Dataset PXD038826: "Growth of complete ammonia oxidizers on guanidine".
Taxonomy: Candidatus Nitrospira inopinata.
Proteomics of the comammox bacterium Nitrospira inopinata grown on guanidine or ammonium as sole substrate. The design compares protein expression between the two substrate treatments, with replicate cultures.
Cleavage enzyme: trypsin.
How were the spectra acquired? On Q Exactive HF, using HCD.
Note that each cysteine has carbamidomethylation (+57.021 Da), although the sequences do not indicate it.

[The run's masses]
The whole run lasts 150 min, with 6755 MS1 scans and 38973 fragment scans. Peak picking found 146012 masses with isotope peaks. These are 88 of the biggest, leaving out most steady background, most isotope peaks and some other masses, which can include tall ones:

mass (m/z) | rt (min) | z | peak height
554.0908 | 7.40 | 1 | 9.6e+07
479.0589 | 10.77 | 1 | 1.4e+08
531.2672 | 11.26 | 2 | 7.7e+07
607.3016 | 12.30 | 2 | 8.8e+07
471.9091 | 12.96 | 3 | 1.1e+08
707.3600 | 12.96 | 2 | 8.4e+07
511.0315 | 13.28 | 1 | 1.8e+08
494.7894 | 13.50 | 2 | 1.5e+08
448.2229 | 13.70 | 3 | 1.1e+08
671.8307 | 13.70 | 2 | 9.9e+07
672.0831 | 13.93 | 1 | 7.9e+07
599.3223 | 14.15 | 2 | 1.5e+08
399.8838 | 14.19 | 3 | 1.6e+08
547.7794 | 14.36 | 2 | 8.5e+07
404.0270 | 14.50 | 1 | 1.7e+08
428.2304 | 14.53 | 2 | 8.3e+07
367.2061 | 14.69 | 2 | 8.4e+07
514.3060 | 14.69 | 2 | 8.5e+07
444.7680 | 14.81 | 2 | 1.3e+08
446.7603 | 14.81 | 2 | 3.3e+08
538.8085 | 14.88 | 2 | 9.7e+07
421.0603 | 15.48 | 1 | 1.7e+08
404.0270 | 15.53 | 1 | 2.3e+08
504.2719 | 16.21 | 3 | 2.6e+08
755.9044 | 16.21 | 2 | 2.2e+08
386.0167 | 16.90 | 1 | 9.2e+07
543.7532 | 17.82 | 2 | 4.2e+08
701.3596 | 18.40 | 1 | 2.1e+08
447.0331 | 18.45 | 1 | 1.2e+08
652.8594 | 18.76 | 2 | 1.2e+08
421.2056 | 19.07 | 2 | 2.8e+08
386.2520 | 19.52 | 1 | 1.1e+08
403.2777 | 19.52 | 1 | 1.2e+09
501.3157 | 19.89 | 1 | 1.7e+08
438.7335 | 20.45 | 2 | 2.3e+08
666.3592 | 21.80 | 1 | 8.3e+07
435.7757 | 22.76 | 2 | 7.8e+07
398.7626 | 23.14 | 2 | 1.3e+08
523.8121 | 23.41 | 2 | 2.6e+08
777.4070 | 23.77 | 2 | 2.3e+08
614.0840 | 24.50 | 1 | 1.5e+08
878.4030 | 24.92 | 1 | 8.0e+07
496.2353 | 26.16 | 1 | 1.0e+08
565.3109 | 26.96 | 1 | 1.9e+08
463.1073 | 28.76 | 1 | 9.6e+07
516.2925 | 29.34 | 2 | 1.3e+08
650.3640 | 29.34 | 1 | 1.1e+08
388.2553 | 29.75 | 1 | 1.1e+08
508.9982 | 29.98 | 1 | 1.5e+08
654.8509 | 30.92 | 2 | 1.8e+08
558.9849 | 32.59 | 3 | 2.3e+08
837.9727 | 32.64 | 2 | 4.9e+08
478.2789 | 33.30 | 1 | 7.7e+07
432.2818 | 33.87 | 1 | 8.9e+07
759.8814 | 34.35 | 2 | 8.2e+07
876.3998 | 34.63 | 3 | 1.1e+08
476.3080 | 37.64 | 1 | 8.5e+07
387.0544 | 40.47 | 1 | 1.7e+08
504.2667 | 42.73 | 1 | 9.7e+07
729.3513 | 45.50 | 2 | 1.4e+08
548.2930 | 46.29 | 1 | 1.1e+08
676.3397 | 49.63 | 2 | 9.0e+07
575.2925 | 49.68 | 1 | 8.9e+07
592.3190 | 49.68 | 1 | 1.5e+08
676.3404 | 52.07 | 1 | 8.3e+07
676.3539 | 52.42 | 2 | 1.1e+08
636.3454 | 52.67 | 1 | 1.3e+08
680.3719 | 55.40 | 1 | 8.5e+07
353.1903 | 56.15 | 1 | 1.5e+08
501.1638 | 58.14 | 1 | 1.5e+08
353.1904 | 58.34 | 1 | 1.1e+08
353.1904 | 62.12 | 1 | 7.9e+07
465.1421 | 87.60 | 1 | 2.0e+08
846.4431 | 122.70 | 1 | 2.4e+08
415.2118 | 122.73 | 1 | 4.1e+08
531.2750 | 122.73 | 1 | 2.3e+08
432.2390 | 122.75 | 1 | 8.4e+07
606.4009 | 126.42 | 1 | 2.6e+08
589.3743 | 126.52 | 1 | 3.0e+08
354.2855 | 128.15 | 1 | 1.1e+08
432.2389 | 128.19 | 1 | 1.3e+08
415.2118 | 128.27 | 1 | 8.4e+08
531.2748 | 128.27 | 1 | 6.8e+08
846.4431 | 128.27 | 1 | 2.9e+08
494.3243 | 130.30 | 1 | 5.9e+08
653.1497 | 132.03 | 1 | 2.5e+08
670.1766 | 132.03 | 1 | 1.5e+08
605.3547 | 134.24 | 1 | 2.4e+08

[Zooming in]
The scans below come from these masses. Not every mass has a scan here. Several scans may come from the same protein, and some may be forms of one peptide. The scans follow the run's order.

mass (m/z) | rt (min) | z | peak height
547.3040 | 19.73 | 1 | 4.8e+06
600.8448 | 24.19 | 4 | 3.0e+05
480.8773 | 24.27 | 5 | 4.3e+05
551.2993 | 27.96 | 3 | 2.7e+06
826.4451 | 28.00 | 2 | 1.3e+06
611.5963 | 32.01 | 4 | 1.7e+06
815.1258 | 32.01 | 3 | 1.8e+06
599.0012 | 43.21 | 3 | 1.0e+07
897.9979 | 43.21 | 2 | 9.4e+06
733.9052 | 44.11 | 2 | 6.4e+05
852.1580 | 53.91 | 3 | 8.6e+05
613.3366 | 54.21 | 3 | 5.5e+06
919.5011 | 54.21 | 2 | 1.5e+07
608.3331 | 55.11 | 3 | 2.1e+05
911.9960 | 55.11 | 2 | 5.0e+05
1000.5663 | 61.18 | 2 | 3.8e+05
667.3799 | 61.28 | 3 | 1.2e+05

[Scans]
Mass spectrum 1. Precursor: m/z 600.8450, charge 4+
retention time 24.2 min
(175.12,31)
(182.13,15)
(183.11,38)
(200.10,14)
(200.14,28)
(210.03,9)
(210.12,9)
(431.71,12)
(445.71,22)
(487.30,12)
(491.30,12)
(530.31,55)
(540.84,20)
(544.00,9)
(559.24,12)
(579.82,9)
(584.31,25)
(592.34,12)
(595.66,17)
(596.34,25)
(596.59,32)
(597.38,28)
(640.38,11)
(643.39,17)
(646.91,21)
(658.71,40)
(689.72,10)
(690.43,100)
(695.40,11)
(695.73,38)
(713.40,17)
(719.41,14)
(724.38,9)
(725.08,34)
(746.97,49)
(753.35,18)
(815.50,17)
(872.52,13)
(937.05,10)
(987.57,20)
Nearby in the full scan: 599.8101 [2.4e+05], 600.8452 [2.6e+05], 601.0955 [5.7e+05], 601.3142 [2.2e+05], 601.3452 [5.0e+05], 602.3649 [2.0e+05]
Leading candidate: QVAQTENHLSVLVGRKPSAIPR (almost certain)
Source protein: Outer membrane protein OprM (oprM, A0A0S4KS28, Candidatus Nitrospira)
Fragment assignments: 175.12 [y1]; 640.38 [y6]; 491.30 [y9^2+]; 540.84 [y10^2+]; 597.38 [y11^2+]; 646.91 [y12^2+]; 690.43 [y13^2+]; 746.97 [y14^2+]; 815.50 [y15^2+]; 544.00 [y15^3+]; 872.52 [y16^2+]; 937.05 [y17^2+]; 987.57 [y18^2+]; 658.71 [y18^3+]; 725.08 [y20^3+]; 210.12 [b2-18]; 753.35 [b7-18]; 445.71 [b8-18^2+]; 200.14 [a2]; 596.34 [precursor-18^4+]; 596.59 [precursor-17^4+]; 200.10 [int(AQ)]

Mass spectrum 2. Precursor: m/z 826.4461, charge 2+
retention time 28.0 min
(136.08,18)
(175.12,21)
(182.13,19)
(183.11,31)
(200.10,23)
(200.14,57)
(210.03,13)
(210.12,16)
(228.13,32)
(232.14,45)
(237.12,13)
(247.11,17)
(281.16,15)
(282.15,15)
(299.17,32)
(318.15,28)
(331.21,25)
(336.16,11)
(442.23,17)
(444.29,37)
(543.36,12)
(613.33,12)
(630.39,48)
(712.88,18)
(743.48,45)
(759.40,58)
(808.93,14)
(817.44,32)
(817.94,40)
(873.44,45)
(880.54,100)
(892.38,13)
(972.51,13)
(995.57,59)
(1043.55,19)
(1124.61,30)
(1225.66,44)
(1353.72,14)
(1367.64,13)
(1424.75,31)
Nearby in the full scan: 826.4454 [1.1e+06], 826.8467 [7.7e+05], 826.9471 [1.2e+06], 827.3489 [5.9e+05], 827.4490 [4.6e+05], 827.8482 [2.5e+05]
Leading candidate: QVAQTEN(deam)HLSVLVGR (almost certain)
Source protein: Outer membrane protein OprM (oprM, A0A0S4KS28, Candidatus Nitrospira)
Fragment assignments: 175.12 [y1]; 232.14 [y2]; 331.21 [y3]; 444.29 [y4]; 543.36 [y5]; 630.39 [y6]; 743.48 [y7]; 880.54 [y8]; 995.57 [y9]; 1124.61 [y10]; 1225.66 [y11]; 613.33 [y11^2+]; 1353.72 [y12]; 1424.75 [y13]; 712.88 [y13^2+]; 228.13 [b2]; 299.17 [b3]; 210.12 [b2-18]; 281.16 [b3-18]; 282.15 [b3-17]; 892.38 [b8-17]; 200.14 [a2]; 817.44 [precursor-18^2+]; 817.94 [precursor-17^2+]; 200.10 [int(AQ)]

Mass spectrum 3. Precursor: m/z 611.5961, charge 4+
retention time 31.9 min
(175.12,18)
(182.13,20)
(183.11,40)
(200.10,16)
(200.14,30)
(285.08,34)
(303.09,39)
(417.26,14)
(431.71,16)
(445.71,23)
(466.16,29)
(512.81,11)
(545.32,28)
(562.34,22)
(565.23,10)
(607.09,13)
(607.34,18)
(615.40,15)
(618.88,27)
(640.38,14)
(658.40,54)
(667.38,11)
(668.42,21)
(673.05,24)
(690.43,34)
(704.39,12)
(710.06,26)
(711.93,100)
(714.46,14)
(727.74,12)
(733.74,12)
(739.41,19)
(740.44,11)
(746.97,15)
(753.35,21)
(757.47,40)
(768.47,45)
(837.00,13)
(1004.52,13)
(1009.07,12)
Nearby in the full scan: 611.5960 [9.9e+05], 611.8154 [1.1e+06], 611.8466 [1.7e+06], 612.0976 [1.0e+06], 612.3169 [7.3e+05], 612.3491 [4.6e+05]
Against scan 1, the neutral mass is about 43.00 Da heavier. The peaks in common include that scan's y1 and y6. Shifted by that mass, divided by the ion's charge: scan 1's y9^2+ to 512.81, y10^2+ to 562.34, y11^2+ to 618.88, y12^2+ to 668.42, y13^2+ to 711.93.
Leading candidate: QVAQTENHLSVLVGRK(carb)PSAIPR (highly likely)
Source protein: Outer membrane protein OprM (oprM, A0A0S4KS28, Candidatus Nitrospira)
Fragment assignments: 175.12 [y1]; 640.38 [y6]; 512.81 [y9^2+]; 562.34 [y10^2+]; 618.88 [y11^2+]; 668.42 [y12^2+]; 711.93 [y13^2+]; 768.47 [y14^2+]; 837.00 [y15^2+]; 1009.07 [y18^2+]; 673.05 [y18^3+]; 739.41 [y20^3+]; 753.35 [b7-18]; 445.71 [b8-18^2+]; 200.14 [a2]; 607.09 [precursor-18^4+]; 607.34 [precursor-17^4+]; 200.10 [int(AQ)]

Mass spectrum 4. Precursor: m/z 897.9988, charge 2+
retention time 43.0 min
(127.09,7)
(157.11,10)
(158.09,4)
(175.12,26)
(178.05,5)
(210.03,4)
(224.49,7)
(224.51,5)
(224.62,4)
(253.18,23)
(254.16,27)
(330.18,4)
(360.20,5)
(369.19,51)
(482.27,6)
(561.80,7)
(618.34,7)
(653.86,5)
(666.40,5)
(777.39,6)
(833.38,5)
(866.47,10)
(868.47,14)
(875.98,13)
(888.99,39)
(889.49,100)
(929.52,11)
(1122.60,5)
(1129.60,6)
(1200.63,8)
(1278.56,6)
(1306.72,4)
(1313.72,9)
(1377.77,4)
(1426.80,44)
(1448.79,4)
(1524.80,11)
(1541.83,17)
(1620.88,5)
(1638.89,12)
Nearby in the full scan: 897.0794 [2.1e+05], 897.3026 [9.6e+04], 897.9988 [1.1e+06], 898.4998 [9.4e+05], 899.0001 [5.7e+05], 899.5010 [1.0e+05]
Leading candidate: RPDLLAAEQQLAAATAR (almost certain)
Source protein: Outer membrane protein OprM (oprM, A0A0S4KS28, Candidatus Nitrospira)
Fragment assignments: 175.12 [y1]; 929.52 [y9]; 1129.60 [y11]; 1200.63 [y12]; 1313.72 [y13]; 1426.80 [y14]; 1541.83 [y15]; 1638.89 [y16]; 254.16 [b2]; 369.19 [b3]; 482.27 [b4]; 666.40 [b6]; 866.47 [b8]; 1122.60 [b10]; 561.80 [b10^2+]; 618.34 [b11^2+]; 1306.72 [b12]; 653.86 [b12^2+]; 1448.79 [b14]; 1620.88 [b16]; 157.11 [y1-18]; 158.09 [y1-17]; 330.18 [y3-17]; 1524.80 [y15-17]; 888.99 [precursor-18^2+]; 889.49 [precursor-17^2+]

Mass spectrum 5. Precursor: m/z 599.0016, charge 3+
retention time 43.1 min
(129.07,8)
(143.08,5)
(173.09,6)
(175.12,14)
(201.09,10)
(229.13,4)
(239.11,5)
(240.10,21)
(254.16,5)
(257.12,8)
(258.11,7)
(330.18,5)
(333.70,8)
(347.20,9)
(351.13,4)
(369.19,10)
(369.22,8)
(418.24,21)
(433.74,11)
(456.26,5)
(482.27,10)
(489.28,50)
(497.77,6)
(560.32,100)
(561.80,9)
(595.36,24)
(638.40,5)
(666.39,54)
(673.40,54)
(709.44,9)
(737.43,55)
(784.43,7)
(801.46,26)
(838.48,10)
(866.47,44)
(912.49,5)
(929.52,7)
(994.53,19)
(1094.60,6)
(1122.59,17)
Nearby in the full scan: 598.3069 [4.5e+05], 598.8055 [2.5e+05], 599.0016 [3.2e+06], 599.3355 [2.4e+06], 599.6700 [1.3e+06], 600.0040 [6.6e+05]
Same neutral mass as scan 4, at another charge and at about the same time. Shared peaks include scan 4's b3, b4, b6, b8, b10, b10^2+, y1 and y9.
Leading candidate: RPDLLAAEQQLAAATAR (almost certain)
Source protein: Outer membrane protein OprM (oprM, A0A0S4KS28, Candidatus Nitrospira)
Fragment assignments: 175.12 [y1]; 347.20 [y3]; 418.24 [y4]; 489.28 [y5]; 560.32 [y6]; 673.40 [y7]; 801.46 [y8]; 929.52 [y9]; 254.16 [b2]; 369.19 [b3]; 482.27 [b4]; 595.36 [b5]; 666.39 [b6]; 333.70 [b6^2+]; 737.43 [b7]; 369.22 [b7^2+]; 866.47 [b8]; 433.74 [b8^2+]; 994.53 [b9]; 497.77 [b9^2+]; 1122.59 [b10]; 561.80 [b10^2+]; 229.13 [y2-17]; 330.18 [y3-17]; 784.43 [y8-17]; 912.49 [y9-17]; 456.26 [y9-18^2+]; 638.40 [a6]; 709.44 [a7]; 838.48 [a8]; 1094.60 [a10]; 143.08 [int(AA)]; 173.09 [int(AT)]; 201.09 [int(AE)]; 240.10 [int(EQ-18)]; 257.12 [int(QQ)]; 258.11 [int(EQ)]

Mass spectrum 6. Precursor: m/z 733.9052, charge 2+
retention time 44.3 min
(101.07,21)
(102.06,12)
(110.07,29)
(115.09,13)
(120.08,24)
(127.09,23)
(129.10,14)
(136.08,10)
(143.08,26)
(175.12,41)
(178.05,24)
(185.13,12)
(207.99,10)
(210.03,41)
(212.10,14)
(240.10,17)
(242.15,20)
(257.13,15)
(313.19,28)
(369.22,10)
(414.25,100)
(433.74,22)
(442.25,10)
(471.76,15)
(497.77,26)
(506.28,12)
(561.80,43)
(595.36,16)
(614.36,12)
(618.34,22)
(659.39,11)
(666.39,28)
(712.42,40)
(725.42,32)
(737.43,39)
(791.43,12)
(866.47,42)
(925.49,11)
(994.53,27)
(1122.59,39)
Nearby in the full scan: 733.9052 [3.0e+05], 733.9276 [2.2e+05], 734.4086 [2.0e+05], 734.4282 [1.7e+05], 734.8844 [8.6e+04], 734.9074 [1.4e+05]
Compared with scan 5, this peptide measures about 328.19 Da lighter. Recurring here: scan 5's b7, b7^2+, b8, b8^2+, b9, b9^2+, b10 and b10^2+.
Leading candidate: RPDLLAAEQQLAAA (almost certain)
Source protein: Outer membrane protein OprM (oprM, A0A0S4KS28, Candidatus Nitrospira)
Fragment assignments: 595.36 [b5]; 666.39 [b6]; 737.43 [b7]; 369.22 [b7^2+]; 866.47 [b8]; 433.74 [b8^2+]; 994.53 [b9]; 497.77 [b9^2+]; 1122.59 [b10]; 561.80 [b10^2+]; 618.34 [b11^2+]; 143.08 [y2-18]; 313.19 [int(QLA)]; 101.07 [immonium Q]; 102.06 [immonium E]

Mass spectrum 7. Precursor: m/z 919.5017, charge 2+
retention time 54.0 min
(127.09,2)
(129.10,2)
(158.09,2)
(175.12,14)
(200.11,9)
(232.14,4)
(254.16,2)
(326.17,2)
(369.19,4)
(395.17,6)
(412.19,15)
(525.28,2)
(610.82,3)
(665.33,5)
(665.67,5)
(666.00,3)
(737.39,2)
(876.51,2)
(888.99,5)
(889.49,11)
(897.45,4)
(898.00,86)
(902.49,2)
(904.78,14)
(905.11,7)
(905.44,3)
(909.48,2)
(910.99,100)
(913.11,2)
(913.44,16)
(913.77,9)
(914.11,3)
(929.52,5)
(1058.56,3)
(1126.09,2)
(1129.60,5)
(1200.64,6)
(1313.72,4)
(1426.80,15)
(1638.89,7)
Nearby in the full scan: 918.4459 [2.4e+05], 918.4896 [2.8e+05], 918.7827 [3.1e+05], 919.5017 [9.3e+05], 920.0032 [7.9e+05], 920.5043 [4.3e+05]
Relative to scan 4, the neutral mass is about 43.01 Da heavier. Shared peaks include scan 4's y1, y9, y11, y12, y13, y14 and y16. Shifted by that mass: that scan's b3 to 412.19, b4 to 525.28, b8 to 909.48.
Leading candidate: (carb)-RPDLLAAEQQLAAATAR (highly likely)
Source protein: Outer membrane protein OprM (oprM, A0A0S4KS28, Candidatus Nitrospira)
Fragment assignments: 175.12 [y1]; 929.52 [y9]; 1058.56 [y10]; 1129.60 [y11]; 1200.64 [y12]; 1313.72 [y13]; 1426.80 [y14]; 1638.89 [y16]; 200.11 [b1]; 412.19 [b3]; 525.28 [b4]; 909.48 [b8]; 158.09 [y1-17]; 395.17 [b3-17]; 737.39 [b14-18^2+]; 910.99 [precursor-17^2+]; 326.17 [int(PDL)]

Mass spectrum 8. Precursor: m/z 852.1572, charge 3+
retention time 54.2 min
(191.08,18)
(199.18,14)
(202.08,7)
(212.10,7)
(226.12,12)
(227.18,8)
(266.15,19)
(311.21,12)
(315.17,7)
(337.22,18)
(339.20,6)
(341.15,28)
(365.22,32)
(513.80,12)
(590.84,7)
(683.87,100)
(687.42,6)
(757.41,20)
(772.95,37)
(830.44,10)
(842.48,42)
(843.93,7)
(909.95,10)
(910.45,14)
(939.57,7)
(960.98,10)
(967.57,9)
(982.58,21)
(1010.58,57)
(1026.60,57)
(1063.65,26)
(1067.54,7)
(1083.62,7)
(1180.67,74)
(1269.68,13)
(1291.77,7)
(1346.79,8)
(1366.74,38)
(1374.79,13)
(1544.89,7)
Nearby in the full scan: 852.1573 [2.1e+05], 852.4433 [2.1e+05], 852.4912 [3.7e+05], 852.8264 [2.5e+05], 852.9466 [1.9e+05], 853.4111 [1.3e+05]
Leading candidate: GK(carb)GLRDQLVPPAVPAGLPSELLQR (less likely); or (carb)-GKGLRDQLVPPAVPAGLPSELLQR (less likely)
Positional isomers that this scan does not fully resolve.
Source protein: Outer membrane protein OprM (oprM, A0A0S4KS28, Candidatus Nitrospira), if the peptide is right
Fragment assignments (first sequence): 842.48 [y7]; 1083.62 [y10]; 1180.67 [y11]; 590.84 [y11^2+]; 1544.89 [y15]; 772.95 [y15^2+]; 1010.58 [b9]; 1374.79 [b13]; 212.10 [b2-17]; 982.58 [a9]; 1346.79 [a13]; 226.12 [int(PAG)]; 266.15 [int(PPA)]; 339.20 [int(AVPA)]; 365.22 [int(VPPA)]

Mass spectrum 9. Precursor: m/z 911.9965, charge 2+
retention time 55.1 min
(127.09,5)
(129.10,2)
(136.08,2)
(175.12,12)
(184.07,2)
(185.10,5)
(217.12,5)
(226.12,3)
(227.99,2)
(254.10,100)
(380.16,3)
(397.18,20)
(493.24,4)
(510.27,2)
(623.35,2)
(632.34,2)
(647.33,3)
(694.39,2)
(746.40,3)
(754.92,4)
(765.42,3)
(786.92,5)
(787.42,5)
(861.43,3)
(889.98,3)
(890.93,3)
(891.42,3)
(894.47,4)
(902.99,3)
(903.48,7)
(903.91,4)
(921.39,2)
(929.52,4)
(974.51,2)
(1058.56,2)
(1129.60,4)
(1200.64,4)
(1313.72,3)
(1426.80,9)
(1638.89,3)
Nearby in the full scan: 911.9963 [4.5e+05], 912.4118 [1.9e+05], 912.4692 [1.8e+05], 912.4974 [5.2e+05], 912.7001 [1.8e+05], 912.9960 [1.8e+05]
Against scan 4, this peptide measures about 28.00 Da heavier. Recurring here: that scan's y1, y9, y11, y12, y13, y14 and y16. Moved by the same mass, divided by the ion's charge: that scan's b3 to 397.18, b4 to 510.27, b6 to 694.39, b8 to 894.47, b11^2+ to 632.34.
Leading candidate: (fo)-RPDLLAAEQQLAAATAR (highly likely)
Source protein: Outer membrane protein OprM (oprM, A0A0S4KS28, Candidatus Nitrospira)
Fragment assignments: 175.12 [y1]; 929.52 [y9]; 1058.56 [y10]; 1129.60 [y11]; 1200.64 [y12]; 1313.72 [y13]; 1426.80 [y14]; 1638.89 [y16]; 185.10 [b1]; 397.18 [b3]; 510.27 [b4]; 623.35 [b5]; 694.39 [b6]; 765.42 [b7]; 894.47 [b8]; 632.34 [b11^2+]; 380.16 [b3-17]; 493.24 [b4-17]; 902.99 [precursor-18^2+]; 903.48 [precursor-17^2+]

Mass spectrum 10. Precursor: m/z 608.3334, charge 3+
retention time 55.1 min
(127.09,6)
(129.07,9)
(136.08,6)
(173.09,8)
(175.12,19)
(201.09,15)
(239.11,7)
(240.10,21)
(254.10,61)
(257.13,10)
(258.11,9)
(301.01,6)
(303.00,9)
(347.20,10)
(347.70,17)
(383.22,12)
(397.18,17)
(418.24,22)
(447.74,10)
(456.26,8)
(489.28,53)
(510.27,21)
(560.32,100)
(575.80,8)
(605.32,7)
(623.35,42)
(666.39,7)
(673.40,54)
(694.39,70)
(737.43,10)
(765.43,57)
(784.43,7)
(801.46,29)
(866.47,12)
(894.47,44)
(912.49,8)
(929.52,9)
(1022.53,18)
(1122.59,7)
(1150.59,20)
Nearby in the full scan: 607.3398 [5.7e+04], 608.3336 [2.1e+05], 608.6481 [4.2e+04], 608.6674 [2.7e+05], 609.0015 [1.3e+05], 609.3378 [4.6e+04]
Same neutral mass as scan 9, in a different charge state and at about the same time. Recurring here: scan 9's b3, b4, b5, b6, b7, b8, y1 and y9.
Leading candidate: (fo)-RPDLLAAEQQLAAATAR (more likely than not)
Source protein: Outer membrane protein OprM (oprM, A0A0S4KS28, Candidatus Nitrospira), if the peptide is right
Fragment assignments: 175.12 [y1]; 347.20 [y3]; 418.24 [y4]; 489.28 [y5]; 560.32 [y6]; 673.40 [y7]; 801.46 [y8]; 929.52 [y9]; 397.18 [b3]; 510.27 [b4]; 623.35 [b5]; 694.39 [b6]; 347.70 [b6^2+]; 765.43 [b7]; 383.22 [b7^2+]; 894.47 [b8]; 447.74 [b8^2+]; 1022.53 [b9]; 1150.59 [b10]; 575.80 [b10^2+]; 784.43 [y8-17]; 912.49 [y9-17]; 456.26 [y9-18^2+]; 666.39 [a6]; 737.43 [a7]; 866.47 [a8]; 1122.59 [a10]; 173.09 [int(AT)]; 201.09 [int(AE)]; 240.10 [int(EQ-18)]; 257.13 [int(QQ)]; 258.11 [int(EQ)]

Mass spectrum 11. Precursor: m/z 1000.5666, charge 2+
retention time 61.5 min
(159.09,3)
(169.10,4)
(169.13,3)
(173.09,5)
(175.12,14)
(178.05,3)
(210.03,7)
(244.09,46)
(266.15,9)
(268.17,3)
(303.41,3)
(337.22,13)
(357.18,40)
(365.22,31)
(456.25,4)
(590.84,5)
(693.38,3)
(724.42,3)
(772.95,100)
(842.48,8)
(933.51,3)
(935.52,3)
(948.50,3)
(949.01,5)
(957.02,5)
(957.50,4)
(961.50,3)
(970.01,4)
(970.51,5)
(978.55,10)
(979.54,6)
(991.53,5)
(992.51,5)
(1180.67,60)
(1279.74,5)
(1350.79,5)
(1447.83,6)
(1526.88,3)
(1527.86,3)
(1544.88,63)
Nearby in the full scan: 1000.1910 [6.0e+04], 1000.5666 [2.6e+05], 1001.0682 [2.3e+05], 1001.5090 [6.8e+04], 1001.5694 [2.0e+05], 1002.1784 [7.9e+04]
Leading candidate: DQLVPPAVPAGLPSELLQR (almost certain)
Source protein: Outer membrane protein OprM (oprM, A0A0S4KS28, Candidatus Nitrospira)
Fragment assignments: 175.12 [y1]; 842.48 [y7]; 1180.67 [y11]; 590.84 [y11^2+]; 1279.74 [y12]; 1350.79 [y13]; 1447.83 [y14]; 724.42 [y14^2+]; 1544.88 [y15]; 772.95 [y15^2+]; 244.09 [b2]; 357.18 [b3]; 456.25 [b4]; 1526.88 [y15-18]; 1527.86 [y15-17]; 169.10 [int(PA)]; 266.15 [int(PPA)]; 268.17 [int(PAV)]; 365.22 [int(VPPA)]

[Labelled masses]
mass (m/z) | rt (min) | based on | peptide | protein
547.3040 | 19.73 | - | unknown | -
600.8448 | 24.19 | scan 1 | QVAQTENHLSVLVGRKPSAIPR | oprM
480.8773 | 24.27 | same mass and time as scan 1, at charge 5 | QVAQTENHLSVLVGRKPSAIPR | oprM
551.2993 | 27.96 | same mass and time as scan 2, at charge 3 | QVAQTEN(deam)HLSVLVGR | oprM
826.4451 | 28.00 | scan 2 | QVAQTEN(deam)HLSVLVGR | oprM
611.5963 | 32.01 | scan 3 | QVAQTENHLSVLVGRK(carb)PSAIPR | oprM
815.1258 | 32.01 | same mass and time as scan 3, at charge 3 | QVAQTENHLSVLVGRK(carb)PSAIPR | oprM
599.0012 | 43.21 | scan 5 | RPDLLAAEQQLAAATAR | oprM
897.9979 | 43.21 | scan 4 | RPDLLAAEQQLAAATAR | oprM
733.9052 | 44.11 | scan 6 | RPDLLAAEQQLAAA | oprM
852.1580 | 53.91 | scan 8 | GK(carb)GLRDQLVPPAVPAGLPSELLQR (only a guess) | oprM, if the peptide is right
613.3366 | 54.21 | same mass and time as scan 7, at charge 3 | (carb)-RPDLLAAEQQLAAATAR | oprM
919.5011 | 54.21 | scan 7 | (carb)-RPDLLAAEQQLAAATAR | oprM
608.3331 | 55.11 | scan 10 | (fo)-RPDLLAAEQQLAAATAR (uncertain) | oprM, if the peptide is right
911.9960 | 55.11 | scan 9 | (fo)-RPDLLAAEQQLAAATAR | oprM
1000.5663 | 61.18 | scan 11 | DQLVPPAVPAGLPSELLQR | oprM
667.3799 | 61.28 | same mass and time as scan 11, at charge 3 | DQLVPPAVPAGLPSELLQR | oprM

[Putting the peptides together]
- Scans 1, 2, 3, 4, 5, 6, 7, 9 and 11: 5 peptides of Outer membrane protein OprM (oprM, A0A0S4KS28, Candidatus Nitrospira). These scans cover residues 233-254 and 260-295 of its 472 residues. Scans 8 and 10 may belong here too.